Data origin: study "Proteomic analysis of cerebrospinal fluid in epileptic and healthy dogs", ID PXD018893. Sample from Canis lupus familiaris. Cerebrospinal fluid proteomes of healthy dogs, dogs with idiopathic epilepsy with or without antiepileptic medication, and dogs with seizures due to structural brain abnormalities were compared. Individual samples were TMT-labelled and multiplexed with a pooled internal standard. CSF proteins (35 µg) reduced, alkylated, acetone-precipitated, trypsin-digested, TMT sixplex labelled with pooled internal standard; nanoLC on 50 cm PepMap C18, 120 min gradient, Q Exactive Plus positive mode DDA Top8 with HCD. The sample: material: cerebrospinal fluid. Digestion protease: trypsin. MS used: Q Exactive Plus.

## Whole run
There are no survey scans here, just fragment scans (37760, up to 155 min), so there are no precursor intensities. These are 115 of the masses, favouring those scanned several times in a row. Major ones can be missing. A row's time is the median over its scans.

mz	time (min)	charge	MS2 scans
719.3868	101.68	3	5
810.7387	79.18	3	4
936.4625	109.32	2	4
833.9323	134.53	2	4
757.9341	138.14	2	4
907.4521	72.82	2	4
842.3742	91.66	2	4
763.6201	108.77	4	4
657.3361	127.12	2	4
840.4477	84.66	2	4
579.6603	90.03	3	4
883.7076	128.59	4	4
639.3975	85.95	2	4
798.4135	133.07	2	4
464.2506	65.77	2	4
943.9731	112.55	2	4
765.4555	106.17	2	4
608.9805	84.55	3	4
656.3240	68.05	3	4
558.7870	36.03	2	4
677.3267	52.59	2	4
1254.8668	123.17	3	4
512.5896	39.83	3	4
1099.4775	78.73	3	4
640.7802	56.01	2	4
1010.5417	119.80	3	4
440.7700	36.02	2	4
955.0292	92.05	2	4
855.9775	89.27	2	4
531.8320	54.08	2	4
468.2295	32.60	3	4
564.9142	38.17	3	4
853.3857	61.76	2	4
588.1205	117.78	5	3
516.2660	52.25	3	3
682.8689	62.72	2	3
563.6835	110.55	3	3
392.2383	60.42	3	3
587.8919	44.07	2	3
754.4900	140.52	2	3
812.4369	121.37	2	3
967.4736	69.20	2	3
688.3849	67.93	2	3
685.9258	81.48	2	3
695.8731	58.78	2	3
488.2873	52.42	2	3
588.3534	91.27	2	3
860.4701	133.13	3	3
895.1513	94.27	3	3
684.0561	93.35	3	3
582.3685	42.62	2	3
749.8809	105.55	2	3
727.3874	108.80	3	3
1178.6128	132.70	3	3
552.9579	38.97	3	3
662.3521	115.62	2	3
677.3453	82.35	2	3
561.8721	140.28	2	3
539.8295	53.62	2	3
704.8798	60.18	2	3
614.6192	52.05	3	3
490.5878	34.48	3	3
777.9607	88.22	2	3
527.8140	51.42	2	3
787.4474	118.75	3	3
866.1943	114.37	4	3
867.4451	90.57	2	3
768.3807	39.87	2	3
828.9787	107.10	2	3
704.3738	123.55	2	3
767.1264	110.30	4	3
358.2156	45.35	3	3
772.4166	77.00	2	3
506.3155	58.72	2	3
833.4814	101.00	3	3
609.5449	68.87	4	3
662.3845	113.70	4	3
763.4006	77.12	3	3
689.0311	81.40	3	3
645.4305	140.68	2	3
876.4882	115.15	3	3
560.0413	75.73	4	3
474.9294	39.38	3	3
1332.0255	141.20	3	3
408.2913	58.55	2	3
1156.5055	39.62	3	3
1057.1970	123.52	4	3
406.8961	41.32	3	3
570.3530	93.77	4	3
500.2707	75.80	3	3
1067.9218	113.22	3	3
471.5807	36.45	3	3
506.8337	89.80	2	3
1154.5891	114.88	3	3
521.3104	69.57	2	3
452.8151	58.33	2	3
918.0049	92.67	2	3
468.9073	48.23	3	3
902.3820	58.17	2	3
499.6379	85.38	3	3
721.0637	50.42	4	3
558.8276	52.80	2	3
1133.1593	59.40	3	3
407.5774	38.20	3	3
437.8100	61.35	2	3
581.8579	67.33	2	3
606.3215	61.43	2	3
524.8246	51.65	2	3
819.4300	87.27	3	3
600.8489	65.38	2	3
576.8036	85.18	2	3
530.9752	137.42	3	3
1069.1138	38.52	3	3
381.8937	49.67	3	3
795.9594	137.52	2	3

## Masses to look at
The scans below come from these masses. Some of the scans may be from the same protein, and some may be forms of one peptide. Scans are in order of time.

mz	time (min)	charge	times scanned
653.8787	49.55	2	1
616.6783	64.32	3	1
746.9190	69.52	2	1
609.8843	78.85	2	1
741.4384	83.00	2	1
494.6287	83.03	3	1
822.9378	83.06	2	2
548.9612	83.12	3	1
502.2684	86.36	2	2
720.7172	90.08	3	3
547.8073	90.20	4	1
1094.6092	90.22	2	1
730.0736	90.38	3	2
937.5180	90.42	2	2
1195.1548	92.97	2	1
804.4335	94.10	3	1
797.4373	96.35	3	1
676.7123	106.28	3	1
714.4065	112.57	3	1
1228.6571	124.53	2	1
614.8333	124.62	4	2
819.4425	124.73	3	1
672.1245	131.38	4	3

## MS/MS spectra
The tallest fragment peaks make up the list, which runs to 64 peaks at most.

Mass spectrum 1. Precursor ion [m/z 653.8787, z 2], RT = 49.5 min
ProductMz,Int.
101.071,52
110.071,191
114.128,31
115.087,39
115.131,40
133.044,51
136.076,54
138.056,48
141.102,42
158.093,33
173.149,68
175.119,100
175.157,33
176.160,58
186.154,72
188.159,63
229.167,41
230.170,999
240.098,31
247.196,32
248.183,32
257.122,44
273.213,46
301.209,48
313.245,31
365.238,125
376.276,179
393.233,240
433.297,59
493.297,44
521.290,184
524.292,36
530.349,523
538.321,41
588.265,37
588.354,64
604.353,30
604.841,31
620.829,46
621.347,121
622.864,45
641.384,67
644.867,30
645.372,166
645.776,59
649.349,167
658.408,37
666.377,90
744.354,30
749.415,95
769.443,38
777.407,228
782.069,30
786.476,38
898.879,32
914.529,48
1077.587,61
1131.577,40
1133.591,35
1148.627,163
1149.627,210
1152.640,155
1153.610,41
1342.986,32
Call: [+229.1629]-YQQQPGK[+229.1629]
How sure: 0.99
Alternatives: none in contention
Peak labels:
whole tag: 230.170
y3: 530.349
b1: 393.233
b4: 777.407
b2: 521.290
y1: 376.276
b3: 649.349
precursor-NH3^2: 645.372
a1: 365.238
a4: 749.415
y4-NH3: 641.384
y2: 433.297
immonium Y: 136.076
immonium Q: 101.071
y6: 914.529
a2: 493.297
y5: 786.476
y5-NH3: 769.443
y4: 658.408
precursor-H2O^2: 644.867

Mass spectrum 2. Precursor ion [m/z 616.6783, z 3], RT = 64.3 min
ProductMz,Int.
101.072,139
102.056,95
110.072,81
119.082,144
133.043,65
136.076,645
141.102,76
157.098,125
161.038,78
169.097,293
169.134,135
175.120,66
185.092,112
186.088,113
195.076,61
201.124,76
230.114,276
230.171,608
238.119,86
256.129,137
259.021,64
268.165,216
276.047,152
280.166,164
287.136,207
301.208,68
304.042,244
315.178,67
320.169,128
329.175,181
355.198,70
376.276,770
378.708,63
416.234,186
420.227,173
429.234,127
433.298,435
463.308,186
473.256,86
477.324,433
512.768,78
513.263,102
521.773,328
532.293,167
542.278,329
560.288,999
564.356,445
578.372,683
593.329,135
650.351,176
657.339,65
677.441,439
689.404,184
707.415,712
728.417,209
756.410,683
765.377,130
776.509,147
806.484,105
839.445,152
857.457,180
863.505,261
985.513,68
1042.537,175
Call: [+229.1629]-ADGSPVTQGVETTK[+229.1629]
How sure: 0.99
Alternatives: none in contention
Peak labels:
b4: 560.288
y1: 376.276
y4: 707.415
y3: 578.372
b6: 756.410
whole tag: 230.171
y2: 477.324
b4-H2O: 542.278
internal TQ: 230.114
y6: 863.505
a6: 728.417
internal TQG: 287.136
b2: 416.234
y4-H2O: 689.404
b7: 857.457
b9: 1042.537
a4: 532.293
b7-H2O: 839.445
immonium Q: 101.072
internal GV: 157.098
internal QG: 186.088
internal SP: 185.092
y5: 806.484
immonium E: 102.056
b3: 473.256
internal VT: 201.124
b8: 985.513
b1: 301.208
b5: 657.339

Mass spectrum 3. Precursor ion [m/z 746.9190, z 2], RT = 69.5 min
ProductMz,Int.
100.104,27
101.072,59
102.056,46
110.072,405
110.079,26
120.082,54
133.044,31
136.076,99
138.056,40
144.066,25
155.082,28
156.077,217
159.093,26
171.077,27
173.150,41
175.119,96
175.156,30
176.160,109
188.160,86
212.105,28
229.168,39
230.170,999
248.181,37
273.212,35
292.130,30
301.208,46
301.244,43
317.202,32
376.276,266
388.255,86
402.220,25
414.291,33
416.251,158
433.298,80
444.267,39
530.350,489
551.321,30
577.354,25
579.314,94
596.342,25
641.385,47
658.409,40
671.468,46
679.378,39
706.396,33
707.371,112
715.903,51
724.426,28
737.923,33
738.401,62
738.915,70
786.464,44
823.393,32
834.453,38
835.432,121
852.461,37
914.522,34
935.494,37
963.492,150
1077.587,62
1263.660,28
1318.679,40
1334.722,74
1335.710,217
Relative to scan 1, the neutral mass is about 186.08 Da heavier. The peaks in common include that scan's y1, y2, y3, y4, y5 and y6. Shifted by that mass: that scan's b1 to 579.314 (b2 here), b2 to 707.371 (b3 here), b3 to 835.432 (b4 here), b4 to 963.492 (b5 here).
Call: [+229.1629]-WYQQQPGK[+229.1629]
How sure: 0.99
Alternatives: none in contention
Peak labels:
whole tag: 230.170
y3: 530.350
y1: 376.276
b1: 416.251
b5: 963.492
b4: 835.432
b3: 707.371
immonium Y: 136.076
b2: 579.314
a1: 388.255
y2: 433.298
precursor-NH3^2: 738.401
y7: 1077.587
immonium Q: 101.072
y4-NH3: 641.385
y5: 786.464
y4: 658.409
a3: 679.378
a5: 935.494
y6: 914.522
precursor-H2O^2: 737.923
a2: 551.321
immonium W: 159.093

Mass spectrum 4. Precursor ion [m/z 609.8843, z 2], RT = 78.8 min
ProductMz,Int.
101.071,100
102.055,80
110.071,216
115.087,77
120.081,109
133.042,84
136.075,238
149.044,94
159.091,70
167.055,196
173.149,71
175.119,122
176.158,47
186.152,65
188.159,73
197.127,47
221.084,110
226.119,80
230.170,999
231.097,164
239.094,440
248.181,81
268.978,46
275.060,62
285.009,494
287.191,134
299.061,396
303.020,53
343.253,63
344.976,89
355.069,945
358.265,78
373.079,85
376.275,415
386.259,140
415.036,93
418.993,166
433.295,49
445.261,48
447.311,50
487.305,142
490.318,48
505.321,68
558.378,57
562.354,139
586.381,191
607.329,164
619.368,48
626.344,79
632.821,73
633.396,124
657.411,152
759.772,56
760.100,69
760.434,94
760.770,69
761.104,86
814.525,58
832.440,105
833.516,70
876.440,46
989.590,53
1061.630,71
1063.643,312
Call: [+229.1629]-GVTVAWK[+229.1629]
How sure: 0.99
Alternatives: none in contention
Peak labels:
whole tag: 230.170
y1: 376.275
b4: 586.381
b5: 657.411
b3: 487.305
b2: 386.259
y2: 562.354
b1: 287.191
y3: 633.396
a2: 358.265
immonium W: 159.091
a4: 558.378

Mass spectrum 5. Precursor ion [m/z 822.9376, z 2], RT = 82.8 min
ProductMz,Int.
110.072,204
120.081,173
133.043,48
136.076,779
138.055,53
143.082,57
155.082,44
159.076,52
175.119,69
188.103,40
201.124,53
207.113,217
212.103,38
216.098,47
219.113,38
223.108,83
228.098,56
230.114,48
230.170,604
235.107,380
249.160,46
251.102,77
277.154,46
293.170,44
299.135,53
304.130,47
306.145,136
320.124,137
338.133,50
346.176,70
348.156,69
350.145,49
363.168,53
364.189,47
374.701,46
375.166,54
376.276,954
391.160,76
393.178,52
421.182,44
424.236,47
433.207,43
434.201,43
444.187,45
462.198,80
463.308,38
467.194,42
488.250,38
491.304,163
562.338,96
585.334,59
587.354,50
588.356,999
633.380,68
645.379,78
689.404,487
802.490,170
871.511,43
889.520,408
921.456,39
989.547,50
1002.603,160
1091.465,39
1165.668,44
Call: YAASSYLSLTPDK[+229.1629]
How sure: 0.99
Alternatives: none in contention
Peak labels:
y3: 588.356
y1: 376.276
immonium Y: 136.076
whole tag: 230.170
y4: 689.404
y6: 889.520
b2: 235.107
a2: 207.113
y5: 802.490
y2: 491.304
y7: 1002.603
internal SSY-H2O: 320.124
b3: 306.145
internal SY-CO: 223.108
b5-H2O: 462.198
internal SY: 251.102
internal SYL-H2O: 346.176
internal AA: 143.082
b4-H2O: 375.166
internal LS: 201.124
internal AS: 159.076
b4: 393.178
internal SSY: 338.133
internal AAS: 230.114
internal SYL: 364.189
internal YL-CO: 249.160
internal YL: 277.154
y8: 1165.668
y6-H2O: 871.511
internal AAS-H2O: 212.103

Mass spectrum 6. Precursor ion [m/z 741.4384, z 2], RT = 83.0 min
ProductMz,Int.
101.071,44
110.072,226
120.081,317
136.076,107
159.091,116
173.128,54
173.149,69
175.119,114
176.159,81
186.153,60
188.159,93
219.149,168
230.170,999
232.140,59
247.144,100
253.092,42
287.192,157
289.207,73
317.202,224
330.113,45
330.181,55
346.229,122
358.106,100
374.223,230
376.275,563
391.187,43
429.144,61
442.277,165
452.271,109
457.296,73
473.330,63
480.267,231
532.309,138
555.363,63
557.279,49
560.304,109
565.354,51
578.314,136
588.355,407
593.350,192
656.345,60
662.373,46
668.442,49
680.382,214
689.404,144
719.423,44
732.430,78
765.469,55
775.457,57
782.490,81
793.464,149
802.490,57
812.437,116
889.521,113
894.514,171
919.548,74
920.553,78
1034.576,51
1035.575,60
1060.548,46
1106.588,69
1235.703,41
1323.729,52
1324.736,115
Relative to scan 5, this peptide measures about 163.00 Da lighter. Shared peaks include scan 5's y1, y3, y4, y5 and y6.
Call: [+229.1629]-SYLSLTPDK[+229.1629]
How sure: 0.90
Alternatives: none in contention
Peak labels:
whole tag: 230.170
y1: 376.275
y3: 588.355
b2: 480.267
b1: 317.202
b4: 680.382
b3: 593.350
b6: 894.514
b5: 793.464
y4: 689.404
y6: 889.521
a2: 452.271
immonium Y: 136.076
precursor-H2O^2: 732.430
a1: 289.207
b8: 1106.588
y5: 802.490
b5-H2O: 775.457
a5: 765.469
a3: 565.354
b4-H2O: 662.373

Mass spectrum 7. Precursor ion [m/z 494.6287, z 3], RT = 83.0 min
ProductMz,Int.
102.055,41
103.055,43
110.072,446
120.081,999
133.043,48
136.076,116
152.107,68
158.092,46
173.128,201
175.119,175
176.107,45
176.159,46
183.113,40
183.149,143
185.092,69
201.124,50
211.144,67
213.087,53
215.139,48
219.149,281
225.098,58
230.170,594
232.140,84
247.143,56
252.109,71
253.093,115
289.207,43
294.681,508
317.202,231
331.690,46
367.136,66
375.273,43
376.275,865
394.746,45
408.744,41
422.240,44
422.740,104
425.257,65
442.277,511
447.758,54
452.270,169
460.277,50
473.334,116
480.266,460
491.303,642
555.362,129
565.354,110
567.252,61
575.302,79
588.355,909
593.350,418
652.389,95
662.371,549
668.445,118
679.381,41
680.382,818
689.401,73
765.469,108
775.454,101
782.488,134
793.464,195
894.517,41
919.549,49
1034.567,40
The same neutral mass as scan 6, in a different charge state and at about the same time. Recurring here: that scan's b2, b3, b4, b5, b6, y1, y3 and y4.
Call: [+229.1629]-SYLSLTPDK[+229.1629]
How sure: 0.90
Alternatives: none in contention
Peak labels:
y3: 588.355
y1: 376.275
b4: 680.382
y2: 491.303
whole tag: 230.170
b4-H2O: 662.371
y3^2: 294.681
b2: 480.266
b3: 593.350
b1: 317.202
internal LS-CO: 173.128
b5: 793.464
a2: 452.270
immonium Y: 136.076
a3: 565.354
a5: 765.469
b5-H2O: 775.454
a4: 652.389
y4: 689.401
internal PD-CO: 185.092
internal PD: 213.087
internal LS: 201.124
internal LT: 215.139
a1: 289.207
b6: 894.517
internal LS-H2O: 183.113

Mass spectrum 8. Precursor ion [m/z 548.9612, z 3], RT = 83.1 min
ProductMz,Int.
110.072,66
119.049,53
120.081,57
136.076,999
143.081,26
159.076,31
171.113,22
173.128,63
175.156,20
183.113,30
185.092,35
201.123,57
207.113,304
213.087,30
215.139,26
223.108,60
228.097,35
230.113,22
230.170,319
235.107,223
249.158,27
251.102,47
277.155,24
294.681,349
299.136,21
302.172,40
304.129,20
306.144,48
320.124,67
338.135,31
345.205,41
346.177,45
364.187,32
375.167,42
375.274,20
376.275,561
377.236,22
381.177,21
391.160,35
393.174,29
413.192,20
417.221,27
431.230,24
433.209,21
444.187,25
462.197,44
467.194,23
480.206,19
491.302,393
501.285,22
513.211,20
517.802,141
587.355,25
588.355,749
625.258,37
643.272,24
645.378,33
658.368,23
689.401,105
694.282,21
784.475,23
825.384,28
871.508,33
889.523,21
The same neutral mass as scan 5, at another charge and at about the same time. The peaks in common include that scan's b2, b3, b4, y1, y2, y3, y4 and y6.
Call: YAASSYLSLTPDK[+229.1629]
How sure: 0.99
Alternatives: none in contention
Peak labels:
immonium Y: 136.076
y3: 588.355
y1: 376.275
y2: 491.302
y3^2: 294.681
whole tag: 230.170
a2: 207.113
b2: 235.107
y4: 689.401
internal SSY-H2O: 320.124
internal LS-CO: 173.128
internal SY-CO: 223.108
internal LS: 201.123
b3: 306.144
internal SY: 251.102
internal SYL-H2O: 346.177
b5-H2O: 462.197
b4-H2O: 375.167
y4^2: 345.205
internal SLT: 302.172
b6-H2O: 625.258
internal PD-CO: 185.092
y6-H2O: 871.508
internal SYL: 364.187
internal SSY: 338.135
internal AS: 159.076
internal LS-H2O: 183.113
internal PD: 213.087
b4: 393.174
b8-H2O: 825.384
internal YL-CO: 249.158
internal AA: 143.081
internal LT: 215.139
b6: 643.272
internal YL: 277.155
y5-H2O: 784.475
internal AAS: 230.113
y6: 889.523
b5: 480.206

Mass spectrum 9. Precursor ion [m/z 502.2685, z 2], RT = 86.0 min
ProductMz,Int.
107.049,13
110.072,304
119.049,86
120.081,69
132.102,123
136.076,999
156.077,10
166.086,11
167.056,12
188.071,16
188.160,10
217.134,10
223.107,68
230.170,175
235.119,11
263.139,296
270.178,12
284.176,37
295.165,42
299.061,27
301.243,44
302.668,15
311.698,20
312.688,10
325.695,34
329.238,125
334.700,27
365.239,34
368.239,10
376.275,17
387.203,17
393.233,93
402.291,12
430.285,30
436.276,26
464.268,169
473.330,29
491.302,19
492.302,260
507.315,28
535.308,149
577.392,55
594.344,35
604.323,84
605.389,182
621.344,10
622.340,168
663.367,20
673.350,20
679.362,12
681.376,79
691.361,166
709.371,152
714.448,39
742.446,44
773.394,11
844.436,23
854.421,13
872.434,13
Call: [+229.1629]-YAASSYL
How sure: 0.98
Alternatives: none in contention
Peak labels:
immonium Y: 136.076
whole tag: 230.170
b2: 464.268
b4: 622.340
b5-H2O: 691.361
b5: 709.371
b3: 535.308
y1: 132.102
b1: 393.233
b4-H2O: 604.323
a5: 681.376
y2: 295.165
a4: 594.344
a1: 365.239
a3: 507.315
a2: 436.276
a6: 844.436
b6: 872.434
b6-H2O: 854.421

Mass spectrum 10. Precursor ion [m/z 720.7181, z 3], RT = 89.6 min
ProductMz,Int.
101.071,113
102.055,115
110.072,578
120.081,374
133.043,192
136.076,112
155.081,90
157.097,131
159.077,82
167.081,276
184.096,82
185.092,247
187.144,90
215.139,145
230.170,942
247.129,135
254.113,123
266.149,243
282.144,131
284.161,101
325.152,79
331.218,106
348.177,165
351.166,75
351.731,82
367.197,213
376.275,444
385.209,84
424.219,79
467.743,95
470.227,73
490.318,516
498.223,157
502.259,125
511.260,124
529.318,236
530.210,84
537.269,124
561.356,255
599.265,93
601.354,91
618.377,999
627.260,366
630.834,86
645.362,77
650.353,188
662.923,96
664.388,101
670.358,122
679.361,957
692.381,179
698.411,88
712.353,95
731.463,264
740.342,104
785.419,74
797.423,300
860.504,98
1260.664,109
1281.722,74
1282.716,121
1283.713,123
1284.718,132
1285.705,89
Call: ASPSVTLFPPSSEELGANK[+229.1629]
How sure: 0.99
Alternatives: none in contention
Peak labels:
y4: 618.377
y11^2: 679.361
whole tag: 230.170
y2: 490.318
y1: 376.275
immonium F: 120.081
internal PPSSEE: 627.260
y5: 731.463
y3: 561.356
internal PSV-H2O: 266.149
internal PPSSE: 498.223
internal PPS: 282.144
y11-H2O^2: 670.358
immonium E: 102.055
y10: 1260.664
internal PSV: 284.161
y6: 860.504
y4-NH3: 601.354
y10^2: 630.834
internal PSSEE: 530.210
internal PSVT: 385.209
b2: 159.077
b5-H2O: 424.219
b4-H2O: 325.152
internal PSVTLF: 645.362
b8-H2O: 785.419

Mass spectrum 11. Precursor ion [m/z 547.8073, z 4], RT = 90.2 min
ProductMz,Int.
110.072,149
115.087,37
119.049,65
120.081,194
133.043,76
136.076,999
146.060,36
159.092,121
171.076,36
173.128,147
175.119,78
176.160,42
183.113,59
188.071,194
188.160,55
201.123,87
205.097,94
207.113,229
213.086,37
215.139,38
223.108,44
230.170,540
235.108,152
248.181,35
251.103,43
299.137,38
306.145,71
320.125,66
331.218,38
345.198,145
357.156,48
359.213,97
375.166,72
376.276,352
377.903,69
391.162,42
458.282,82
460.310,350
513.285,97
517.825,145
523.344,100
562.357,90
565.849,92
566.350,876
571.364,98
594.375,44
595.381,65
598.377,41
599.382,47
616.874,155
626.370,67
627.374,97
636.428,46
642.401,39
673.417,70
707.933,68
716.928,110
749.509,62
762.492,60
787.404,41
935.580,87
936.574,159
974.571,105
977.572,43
Against scan 8, the neutral mass is about 543.34 Da heavier. Shared peaks include that scan's b2, b3 and y1. Shifted by that mass, divided by the ion's charge: that scan's y3^2 to 566.350 (y5^2 here), y4^2 to 616.874 (y6^2 here).
Call: YAASSYLSLTPDK[+229.1629]WK[+229.1629]
How sure: 0.99
Alternatives: none in contention
Peak labels:
immonium Y: 136.076
y5^2: 566.350
whole tag: 230.170
y1: 376.276
y3^2: 460.310
a2: 207.113
y6^2: 616.874
b2: 235.108
internal LS-CO: 173.128
y4^2: 517.825
immonium W: 159.092
y8^2: 716.928
y2: 562.357
internal LS: 201.123
b4-H2O: 375.166
b3: 306.145
y7^2: 673.417
y5^3: 377.903
y8-H2O^2: 707.933
internal LS-H2O: 183.113
internal SY-CO: 223.108
internal SY: 251.103
internal LT: 215.139
internal PD: 213.086

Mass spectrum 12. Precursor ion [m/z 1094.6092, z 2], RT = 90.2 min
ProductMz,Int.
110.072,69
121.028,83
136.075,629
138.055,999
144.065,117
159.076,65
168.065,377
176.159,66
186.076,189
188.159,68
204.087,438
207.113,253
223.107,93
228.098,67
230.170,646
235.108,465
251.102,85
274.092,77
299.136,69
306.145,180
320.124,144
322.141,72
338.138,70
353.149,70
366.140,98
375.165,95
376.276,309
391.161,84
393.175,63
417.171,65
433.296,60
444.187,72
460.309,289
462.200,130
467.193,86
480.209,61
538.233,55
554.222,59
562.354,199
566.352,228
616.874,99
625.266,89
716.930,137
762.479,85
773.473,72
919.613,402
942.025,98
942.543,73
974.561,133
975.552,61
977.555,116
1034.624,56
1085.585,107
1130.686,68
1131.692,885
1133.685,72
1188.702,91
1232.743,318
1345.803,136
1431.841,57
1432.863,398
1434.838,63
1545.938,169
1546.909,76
Same neutral mass as scan 11, at another charge and at about the same time. The peaks in common include scan 11's b2, b3, y1, y2 and y8^2.
Call: YAASSYLSLTPDK[+229.1629]WK[+229.1629]
How sure: 0.99
Alternatives: none in contention
Peak labels:
y5: 1131.692
whole tag: 230.170
immonium Y: 136.075
b2: 235.108
y3: 919.613
y8: 1432.863
y6: 1232.743
y1: 376.276
a2: 207.113
y2: 562.354
b3: 306.145
y9: 1545.938
y8^2: 716.930
b5-H2O: 462.200
y13^2: 977.555
y12^2: 942.025
b4-H2O: 375.165
internal SY-CO: 223.107
b6-H2O: 625.266
internal SY: 251.102
y9^2: 773.473
internal AS: 159.076
b4: 393.175
b5: 480.209

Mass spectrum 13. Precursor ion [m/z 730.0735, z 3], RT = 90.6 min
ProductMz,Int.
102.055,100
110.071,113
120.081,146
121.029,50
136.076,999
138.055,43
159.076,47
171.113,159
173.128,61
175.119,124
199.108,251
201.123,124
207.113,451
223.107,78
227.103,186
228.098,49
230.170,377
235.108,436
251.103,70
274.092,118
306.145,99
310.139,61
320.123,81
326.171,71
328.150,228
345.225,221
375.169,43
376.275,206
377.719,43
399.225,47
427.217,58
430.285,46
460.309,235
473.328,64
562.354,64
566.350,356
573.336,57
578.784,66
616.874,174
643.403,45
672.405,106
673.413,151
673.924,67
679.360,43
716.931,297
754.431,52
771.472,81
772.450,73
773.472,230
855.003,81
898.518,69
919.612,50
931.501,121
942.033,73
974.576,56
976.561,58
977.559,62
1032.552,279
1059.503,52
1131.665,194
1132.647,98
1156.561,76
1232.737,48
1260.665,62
The same neutral mass as scan 11, at another charge and at about the same time. The peaks in common include that scan's b3, y1, y2, y3^2, y5^2, y6^2, y7^2 and y8^2.
Call: YAASSYLSLTPDK[+229.1629]WK[+229.1629]
How sure: 0.99
Alternatives: none in contention
Peak labels:
immonium Y: 136.076
a2: 207.113
b2: 235.108
whole tag: 230.170
y5^2: 566.350
y8^2: 716.931
internal TP: 199.108
y3^2: 460.309
y9^2: 773.472
y1: 376.275
y6^2: 616.874
internal TP-CO: 171.113
y7^2: 673.413
internal LS: 201.123
b3: 306.145
y10^2: 855.003
internal SY-CO: 223.107
y12^2: 942.033
internal SY: 251.103
y11^2: 898.518
y2: 562.354
y13^2: 977.559
internal LS-CO: 173.128
internal LTPD: 427.217
y3: 919.612
y6: 1232.737
internal SLTP: 399.225
internal AS: 159.076
b4-H2O: 375.169

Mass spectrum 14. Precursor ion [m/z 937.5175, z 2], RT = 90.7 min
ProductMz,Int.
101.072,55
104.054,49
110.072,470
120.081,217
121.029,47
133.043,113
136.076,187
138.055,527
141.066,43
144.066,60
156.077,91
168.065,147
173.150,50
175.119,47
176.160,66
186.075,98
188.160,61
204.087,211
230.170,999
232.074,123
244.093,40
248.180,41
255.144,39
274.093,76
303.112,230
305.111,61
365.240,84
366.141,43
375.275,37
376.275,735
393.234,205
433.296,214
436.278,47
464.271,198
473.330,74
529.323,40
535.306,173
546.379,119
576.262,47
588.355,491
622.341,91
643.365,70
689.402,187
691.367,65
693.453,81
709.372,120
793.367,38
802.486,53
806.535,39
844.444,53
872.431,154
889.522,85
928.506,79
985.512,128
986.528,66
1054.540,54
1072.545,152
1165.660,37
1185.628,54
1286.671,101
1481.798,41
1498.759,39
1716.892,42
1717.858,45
Relative to scan 8, this peptide measures about 229.16 Da heavier. Recurring here: that scan's y1, y3, y4 and y6. Moved by the same mass: that scan's b2 to 464.271, b3 to 535.306, b4 to 622.341, b5 to 709.372, b6 to 872.431.
Call: [+229.1629]-YAASSYLSLTPDK[+229.1629]
How sure: 0.99
Alternatives: none in contention
Peak labels:
whole tag: 230.170
y1: 376.275
y3: 588.355
b1: 393.234
b2: 464.271
immonium Y: 136.076
y4: 689.402
b3: 535.306
b6: 872.431
b8: 1072.545
b7: 985.512
b5: 709.372
b10: 1286.671
b4: 622.341
y6: 889.522
a1: 365.240
precursor-H2O^2: 928.506
b5-H2O: 691.367
b8-H2O: 1054.540
b9: 1185.628
a6: 844.444
y5: 802.486
a2: 436.278
y12: 1481.798
b12: 1498.759
y8: 1165.660

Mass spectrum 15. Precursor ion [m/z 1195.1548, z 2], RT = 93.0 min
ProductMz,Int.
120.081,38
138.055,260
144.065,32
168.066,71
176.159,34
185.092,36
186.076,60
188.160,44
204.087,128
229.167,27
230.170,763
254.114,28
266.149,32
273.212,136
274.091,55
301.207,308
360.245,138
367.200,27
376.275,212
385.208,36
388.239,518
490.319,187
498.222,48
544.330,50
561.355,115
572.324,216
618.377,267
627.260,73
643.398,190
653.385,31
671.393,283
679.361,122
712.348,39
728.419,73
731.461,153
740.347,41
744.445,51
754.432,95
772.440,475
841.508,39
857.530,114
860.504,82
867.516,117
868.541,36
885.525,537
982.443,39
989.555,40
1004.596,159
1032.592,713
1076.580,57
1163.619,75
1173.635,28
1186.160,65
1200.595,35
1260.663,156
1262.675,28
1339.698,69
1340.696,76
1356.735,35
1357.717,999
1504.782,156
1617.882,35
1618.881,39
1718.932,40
Against scan 10, the neutral mass is about 229.16 Da heavier. The peaks in common include scan 10's y1, y2, y3, y4, y5, y6, y10 and y11^2. Shifted by that mass: scan 10's b2 to 388.239.
Call: [+229.1629]-ASPSVTLFPPSSEELGANK[+229.1629]
How sure: 0.99
Alternatives: none in contention
Peak labels:
y11: 1357.717
whole tag: 230.170
b8: 1032.592
b7: 885.525
b2: 388.239
b6: 772.440
b1: 301.207
b5: 671.393
y4: 618.377
b4: 572.324
y1: 376.275
a5: 643.398
y2: 490.319
a8: 1004.596
y12: 1504.782
y10: 1260.663
y5: 731.461
a2: 360.245
a1: 273.212
y11^2: 679.361
b7-H2O: 867.516
y3: 561.355
a7: 857.530
b6-H2O: 754.432
y6: 860.504
y11-NH3: 1340.696
y9: 1163.619
internal PPSSEE: 627.260
y11-H2O: 1339.698
y8: 1076.580
a6: 744.445
y3-NH3: 544.330
internal PPSSE: 498.222
y7: 989.555
y13 iso1: 1618.881
immonium F: 120.081
internal PSVT: 385.208
internal SP: 185.092
y13: 1617.882
b5-H2O: 653.385

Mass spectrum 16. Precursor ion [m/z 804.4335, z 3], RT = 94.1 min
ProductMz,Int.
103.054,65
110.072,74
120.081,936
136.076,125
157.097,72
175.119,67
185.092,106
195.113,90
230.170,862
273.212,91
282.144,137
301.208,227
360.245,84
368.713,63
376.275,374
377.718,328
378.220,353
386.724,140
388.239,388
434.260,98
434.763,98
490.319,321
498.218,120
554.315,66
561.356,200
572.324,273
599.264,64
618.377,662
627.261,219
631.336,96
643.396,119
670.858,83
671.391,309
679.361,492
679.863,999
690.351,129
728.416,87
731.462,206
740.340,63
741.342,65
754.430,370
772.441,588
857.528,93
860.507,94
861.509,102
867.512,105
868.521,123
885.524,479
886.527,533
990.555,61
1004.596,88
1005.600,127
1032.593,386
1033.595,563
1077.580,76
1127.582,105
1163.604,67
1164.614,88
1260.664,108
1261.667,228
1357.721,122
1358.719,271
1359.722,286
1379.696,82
Call: unassigned

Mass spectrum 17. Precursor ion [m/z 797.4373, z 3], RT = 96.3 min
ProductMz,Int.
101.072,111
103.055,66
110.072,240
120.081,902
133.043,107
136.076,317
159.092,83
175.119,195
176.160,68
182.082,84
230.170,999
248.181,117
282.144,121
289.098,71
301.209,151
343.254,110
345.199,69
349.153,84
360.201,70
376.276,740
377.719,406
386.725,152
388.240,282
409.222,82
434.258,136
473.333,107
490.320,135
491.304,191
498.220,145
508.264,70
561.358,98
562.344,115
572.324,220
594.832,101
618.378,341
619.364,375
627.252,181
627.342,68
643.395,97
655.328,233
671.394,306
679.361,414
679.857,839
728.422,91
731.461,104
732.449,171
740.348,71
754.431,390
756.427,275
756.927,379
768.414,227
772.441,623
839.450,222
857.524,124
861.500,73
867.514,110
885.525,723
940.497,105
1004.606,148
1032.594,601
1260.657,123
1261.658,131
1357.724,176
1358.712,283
Relative to scan 15, this peptide measures about 1.00 Da heavier. Recurring here: scan 15's b1, b2, b4, b5, b6, b7, b8 and y1. Shifted by that mass: that scan's y2 to 491.304, y3 to 562.344, y4 to 619.364, y5 to 732.449, y6 to 861.500.
Call: [+229.1629]-ASPSVTLFPPSSEELGAN[+0.9840]K[+229.1629]
How sure: 0.90
Alternatives: none in contention
Peak labels:
whole tag: 230.170
immonium F: 120.081
y11^2: 679.857
y1: 376.276
b7: 885.525
b6: 772.441
b8: 1032.594
b6-H2O: 754.431
y4: 619.364
b5: 671.394
y11: 1358.712
b2: 388.240
b4: 572.324
y2: 491.304
y5: 732.449
b1: 301.209
a8: 1004.606
internal PPSSE: 498.220
y10: 1261.658
internal PPS: 282.144
y3: 562.344
b7-H2O: 867.514
y6: 861.500

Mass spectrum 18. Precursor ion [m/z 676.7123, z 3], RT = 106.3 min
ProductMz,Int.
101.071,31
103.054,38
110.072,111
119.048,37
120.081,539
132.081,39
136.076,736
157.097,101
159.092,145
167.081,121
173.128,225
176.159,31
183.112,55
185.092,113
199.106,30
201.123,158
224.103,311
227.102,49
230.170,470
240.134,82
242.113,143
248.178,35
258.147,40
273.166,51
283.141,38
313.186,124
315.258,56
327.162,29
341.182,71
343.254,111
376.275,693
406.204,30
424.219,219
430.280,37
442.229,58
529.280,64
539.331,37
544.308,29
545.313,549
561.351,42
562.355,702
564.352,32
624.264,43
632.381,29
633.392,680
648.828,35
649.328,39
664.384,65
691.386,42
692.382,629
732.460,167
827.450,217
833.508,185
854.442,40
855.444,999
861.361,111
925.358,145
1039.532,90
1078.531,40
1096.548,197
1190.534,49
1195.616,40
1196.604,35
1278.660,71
Against scan 4, the neutral mass is about 809.36 Da heavier. Shared peaks include that scan's y1, y2 and y3. Shifted by that mass: that scan's b1 to 1096.548 (b8 here), b2 to 1195.616 (b9 here).
Call: [+229.1629]-ISDFYPSGVTVAWK[+229.1629]
How sure: 0.99
Alternatives: none in contention
Peak labels:
b5: 855.444
immonium Y: 136.076
y2: 562.355
y1: 376.275
y3: 633.392
b4: 692.382
b3: 545.313
immonium F: 120.081
whole tag: 230.170
internal PSG-H2O: 224.103
internal VT-CO: 173.128
a5: 827.450
b8: 1096.548
y5: 833.508
y4: 732.460
internal VT: 201.123
immonium W: 159.092
internal PSG: 242.113
internal PS-H2O: 167.081
internal PS: 185.092
b1: 343.254
internal GV: 157.097
b7: 1039.532
internal PSGV: 341.182
b10-H2O: 1278.660
a4: 664.384
internal PSGVT: 442.229
a1: 315.258
internal VT-H2O: 183.112
y2-NH3^2: 273.166
b8-H2O: 1078.531
b9: 1195.616

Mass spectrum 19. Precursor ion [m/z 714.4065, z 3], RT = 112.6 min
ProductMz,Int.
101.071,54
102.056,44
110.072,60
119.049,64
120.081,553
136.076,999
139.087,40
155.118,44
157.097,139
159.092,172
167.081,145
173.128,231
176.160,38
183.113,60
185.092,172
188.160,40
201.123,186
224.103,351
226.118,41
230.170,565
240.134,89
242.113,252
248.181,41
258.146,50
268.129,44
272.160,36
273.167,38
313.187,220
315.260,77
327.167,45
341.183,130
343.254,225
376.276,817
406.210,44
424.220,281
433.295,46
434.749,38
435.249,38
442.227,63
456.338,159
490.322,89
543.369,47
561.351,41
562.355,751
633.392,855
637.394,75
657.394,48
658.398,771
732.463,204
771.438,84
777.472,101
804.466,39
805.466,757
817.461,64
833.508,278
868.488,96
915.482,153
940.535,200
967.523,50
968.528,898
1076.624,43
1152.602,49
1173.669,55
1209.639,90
Against scan 18, this peptide measures about 113.08 Da heavier. Recurring here: scan 18's b1, y1, y2, y3, y4 and y5. Moved by the same mass: scan 18's b3 to 658.398 (b4 here), b4 to 805.466 (b5 here), b5 to 968.528 (b6 here), b8 to 1209.639 (b9 here).
Call: [+229.1629]-LISDFYPSGVTVAWK[+229.1629]
How sure: 0.99
Alternatives: none in contention
Peak labels:
immonium Y: 136.076
b6: 968.528
y3: 633.392
y1: 376.276
b4: 658.398
b5: 805.466
y2: 562.355
whole tag: 230.170
immonium F: 120.081
internal PSG-H2O: 224.103
y5: 833.508
internal PSG: 242.113
internal IS-CO: 173.128
b1: 343.254
y4: 732.463
a6: 940.535
internal IS: 201.123
internal PS: 185.092
immonium W: 159.092
b2: 456.338
internal PS-H2O: 167.081
internal GV: 157.097
internal PSGV: 341.183
a5: 777.472
b9: 1209.639
internal GVT-H2O: 240.134
a1: 315.260
internal PSGVT: 442.227
internal IS-H2O: 183.113
internal GVT: 258.146
b3: 543.369
y8: 1076.624
y2-NH3^2: 273.167
internal TVA: 272.160

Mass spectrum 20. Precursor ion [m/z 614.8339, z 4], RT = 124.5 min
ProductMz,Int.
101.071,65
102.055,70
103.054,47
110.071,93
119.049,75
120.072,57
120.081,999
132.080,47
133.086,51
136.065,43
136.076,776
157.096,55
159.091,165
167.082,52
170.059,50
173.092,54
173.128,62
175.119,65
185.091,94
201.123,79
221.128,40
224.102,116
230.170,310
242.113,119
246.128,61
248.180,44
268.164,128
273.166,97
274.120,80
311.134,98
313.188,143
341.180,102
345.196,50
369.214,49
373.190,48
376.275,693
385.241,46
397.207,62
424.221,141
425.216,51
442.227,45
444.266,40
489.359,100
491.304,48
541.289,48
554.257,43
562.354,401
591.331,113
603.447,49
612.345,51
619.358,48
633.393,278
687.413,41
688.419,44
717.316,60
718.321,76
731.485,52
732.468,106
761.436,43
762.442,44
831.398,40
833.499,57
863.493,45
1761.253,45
Relative to scan 19, the neutral mass is about 315.11 Da heavier. Shared peaks include that scan's y1, y2, y3, y4 and y5.
Call: ATLVC[+57.0215]LISDFYPSGVTVAWK[+229.1629]
How sure: 0.90
Alternatives: none in contention
Peak labels:
immonium F: 120.081
immonium Y: 136.076
y1: 376.275
y2: 562.354
whole tag: 230.170
y3: 633.393
immonium W: 159.091
b3-H2O: 268.164
internal PSG: 242.113
internal PSG-H2O: 224.102
y4: 732.468
internal PSGV: 341.180
y2-NH3^2: 273.166
internal PS: 185.091
internal C[+57.0215]L: 274.120
internal IS: 201.123
internal IS-CO: 173.128
internal C[+57.0215]L-CO: 246.128
y5: 833.499
internal GV: 157.096
b2: 173.092
internal PS-H2O: 167.082
internal LVC[+57.0215]: 373.190
b4: 385.241
internal PSGVT: 442.227

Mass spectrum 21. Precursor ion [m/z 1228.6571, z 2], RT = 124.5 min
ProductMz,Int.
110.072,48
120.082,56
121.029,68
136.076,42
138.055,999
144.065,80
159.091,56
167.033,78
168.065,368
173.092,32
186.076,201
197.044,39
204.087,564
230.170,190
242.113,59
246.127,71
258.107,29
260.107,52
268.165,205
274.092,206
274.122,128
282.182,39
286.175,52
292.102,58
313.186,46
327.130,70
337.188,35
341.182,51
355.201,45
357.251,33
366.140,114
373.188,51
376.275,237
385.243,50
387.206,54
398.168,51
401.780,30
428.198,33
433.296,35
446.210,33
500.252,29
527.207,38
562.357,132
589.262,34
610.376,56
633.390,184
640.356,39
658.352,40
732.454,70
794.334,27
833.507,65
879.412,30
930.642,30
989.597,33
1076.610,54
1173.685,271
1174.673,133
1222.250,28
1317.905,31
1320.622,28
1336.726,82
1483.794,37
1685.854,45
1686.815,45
The same neutral mass as scan 20, in a different charge state and at about the same time. Recurring here: that scan's b2, b4, y1, y2, y3, y4 and y5.
Call: ATLVC[+57.0215]LISDFYPSGVTVAWK[+229.1629]
How sure: 0.99
Alternatives: none in contention
Peak labels:
y9: 1173.685
y1: 376.275
b3-H2O: 268.165
whole tag: 230.170
y3: 633.390
y2: 562.357
y10: 1336.726
y4: 732.454
y5: 833.507
internal PSG: 242.113
immonium W: 159.091
immonium F: 120.082
internal C[+57.0215]LI: 387.206
y8: 1076.610
b3: 286.175
internal PSGV: 341.182
internal LVC[+57.0215]: 373.188
b4: 385.243
y13: 1685.854
immonium Y: 136.076
b6: 658.352
b6-H2O: 640.356
y11: 1483.794
a4: 357.251
y7: 989.597
b2: 173.092

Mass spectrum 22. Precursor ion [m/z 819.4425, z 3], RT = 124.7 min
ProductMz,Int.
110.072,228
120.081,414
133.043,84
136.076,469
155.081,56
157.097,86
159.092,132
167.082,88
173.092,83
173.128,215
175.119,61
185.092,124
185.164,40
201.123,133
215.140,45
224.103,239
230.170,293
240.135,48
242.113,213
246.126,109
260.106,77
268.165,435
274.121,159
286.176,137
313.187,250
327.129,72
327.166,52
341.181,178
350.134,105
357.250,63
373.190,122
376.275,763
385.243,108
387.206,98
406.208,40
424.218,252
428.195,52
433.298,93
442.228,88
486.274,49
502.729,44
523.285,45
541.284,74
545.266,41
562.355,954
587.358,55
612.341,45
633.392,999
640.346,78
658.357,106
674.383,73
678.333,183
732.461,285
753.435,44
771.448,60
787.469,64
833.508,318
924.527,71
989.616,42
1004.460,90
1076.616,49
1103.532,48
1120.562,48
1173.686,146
The same neutral mass as scan 20, at another charge and at about the same time. Recurring here: scan 20's b2, b4, y1, y2, y3, y4 and y5.
Call: ATLVC[+57.0215]LISDFYPSGVTVAWK[+229.1629]
How sure: 0.99
Alternatives: none in contention
Peak labels:
y3: 633.392
y2: 562.355
y1: 376.275
immonium Y: 136.076
b3-H2O: 268.165
immonium F: 120.081
y5: 833.508
whole tag: 230.170
y4: 732.461
internal PSG-H2O: 224.103
internal IS-CO: 173.128
internal PSG: 242.113
internal PSGV: 341.181
internal C[+57.0215]L: 274.121
y9: 1173.686
b3: 286.176
internal IS: 201.123
immonium W: 159.092
internal PS: 185.092
internal LVC[+57.0215]: 373.190
internal C[+57.0215]L-CO: 246.126
b4: 385.243
b6: 658.357
internal SDF: 350.134
internal C[+57.0215]LI: 387.206
internal PSGVT: 442.228
internal PS-H2O: 167.082
internal GV: 157.097
immonium C(cam): 133.043
b2: 173.092
b6-H2O: 640.346
internal VC[+57.0215]: 260.106
a4: 357.250
b7: 771.448
b2-H2O: 155.081
y8: 1076.616
internal LVC[+57.0215]L: 486.274
b10: 1120.562
internal TL: 215.140
b7-H2O: 753.435
b5: 545.266

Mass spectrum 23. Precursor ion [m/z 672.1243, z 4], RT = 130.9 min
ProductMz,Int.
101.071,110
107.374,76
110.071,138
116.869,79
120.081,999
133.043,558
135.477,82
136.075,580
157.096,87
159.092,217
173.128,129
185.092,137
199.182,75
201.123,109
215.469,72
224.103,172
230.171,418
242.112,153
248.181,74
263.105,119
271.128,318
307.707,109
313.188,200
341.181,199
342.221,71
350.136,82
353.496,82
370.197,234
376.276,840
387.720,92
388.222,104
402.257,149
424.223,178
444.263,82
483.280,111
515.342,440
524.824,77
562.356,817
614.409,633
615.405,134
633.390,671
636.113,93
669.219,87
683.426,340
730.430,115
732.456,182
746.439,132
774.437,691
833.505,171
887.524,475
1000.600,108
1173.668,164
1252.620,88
Relative to scan 20, this peptide measures about 229.16 Da heavier. The peaks in common include that scan's y1, y2, y3, y4 and y5. Moved by the same mass: that scan's b2 to 402.257, b4 to 614.409.
Call: [+229.1629]-ATLVC[+57.0215]LISDFYPSGVTVAWK[+229.1629]
How sure: 0.99
Alternatives: none in contention
Peak labels:
immonium F: 120.081
y1: 376.276
y2: 562.356
b5: 774.437
y3: 633.390
b4: 614.409
immonium Y: 136.075
immonium C(cam): 133.043
b6: 887.524
b3: 515.342
whole tag: 230.171
immonium W: 159.092
internal PSGV: 341.181
y4: 732.456
internal PSG-H2O: 224.103
y5: 833.505
y9: 1173.668
internal PSG: 242.112
b2: 402.257
internal PS: 185.092
a5: 746.439
internal IS-CO: 173.128
internal IS: 201.123
b7: 1000.600
internal GV: 157.096
internal SDF: 350.136

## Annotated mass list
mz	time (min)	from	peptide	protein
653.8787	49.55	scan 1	[+229.1629]-YQQQPGK[+229.1629]	a variant or close relative of Ig-like domain-containing protein (A0A8C0P0U2)
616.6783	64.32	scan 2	[+229.1629]-ADGSPVTQGVETTK[+229.1629]	Ig-like domain-containing protein (A0A8C0P0U2)
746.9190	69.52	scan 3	[+229.1629]-WYQQQPGK[+229.1629]	a variant or close relative of Ig-like domain-containing protein (A0A8C0P0U2)
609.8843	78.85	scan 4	[+229.1629]-GVTVAWK[+229.1629]	Ig-like domain-containing protein (A0A8C0P0U2)
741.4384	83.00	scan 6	[+229.1629]-SYLSLTPDK[+229.1629]	Ig-like domain-containing protein (A0A8C0P0U2)
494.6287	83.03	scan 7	[+229.1629]-SYLSLTPDK[+229.1629]	Ig-like domain-containing protein (A0A8C0P0U2)
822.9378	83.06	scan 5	YAASSYLSLTPDK[+229.1629]	Ig-like domain-containing protein (A0A8C0P0U2)
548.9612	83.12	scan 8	YAASSYLSLTPDK[+229.1629]	Ig-like domain-containing protein (A0A8C0P0U2)
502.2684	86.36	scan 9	[+229.1629]-YAASSYL	Ig-like domain-containing protein (A0A8C0P0U2)
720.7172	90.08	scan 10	ASPSVTLFPPSSEELGANK[+229.1629]	Ig-like domain-containing protein (A0A8C0P0U2)
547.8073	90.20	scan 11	YAASSYLSLTPDK[+229.1629]WK[+229.1629]	Ig-like domain-containing protein (A0A8C0P0U2)
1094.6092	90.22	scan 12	YAASSYLSLTPDK[+229.1629]WK[+229.1629]	Ig-like domain-containing protein (A0A8C0P0U2)
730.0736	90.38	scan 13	YAASSYLSLTPDK[+229.1629]WK[+229.1629]	Ig-like domain-containing protein (A0A8C0P0U2)
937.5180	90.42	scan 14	[+229.1629]-YAASSYLSLTPDK[+229.1629]	Ig-like domain-containing protein (A0A8C0P0U2)
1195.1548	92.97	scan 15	[+229.1629]-ASPSVTLFPPSSEELGANK[+229.1629]	Ig-like domain-containing protein (A0A8C0P0U2)
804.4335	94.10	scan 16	unknown	-
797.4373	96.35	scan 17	[+229.1629]-ASPSVTLFPPSSEELGAN[+0.9840]K[+229.1629]	Ig-like domain-containing protein (A0A8C0P0U2)
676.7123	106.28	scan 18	[+229.1629]-ISDFYPSGVTVAWK[+229.1629]	Ig-like domain-containing protein (A0A8C0P0U2)
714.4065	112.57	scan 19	[+229.1629]-LISDFYPSGVTVAWK[+229.1629]	Ig-like domain-containing protein (A0A8C0P0U2)
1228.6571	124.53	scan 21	ATLVC[+57.0215]LISDFYPSGVTVAWK[+229.1629]	Ig-like domain-containing protein (A0A8C0P0U2)
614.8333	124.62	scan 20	ATLVC[+57.0215]LISDFYPSGVTVAWK[+229.1629]	Ig-like domain-containing protein (A0A8C0P0U2)
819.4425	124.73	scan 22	ATLVC[+57.0215]LISDFYPSGVTVAWK[+229.1629]	Ig-like domain-containing protein (A0A8C0P0U2)
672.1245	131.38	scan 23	[+229.1629]-ATLVC[+57.0215]LISDFYPSGVTVAWK[+229.1629]	Ig-like domain-containing protein (A0A8C0P0U2)

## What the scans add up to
- Scans 1, 2, 3, 4, 5, 6, 7, 8, 9, 10, 11, 12, 13, 14, 15, 17, 18, 19, 20, 21, 22 and 23: 12 peptides of Ig-like domain-containing protein (A0A8C0P0U2) or of its close relatives.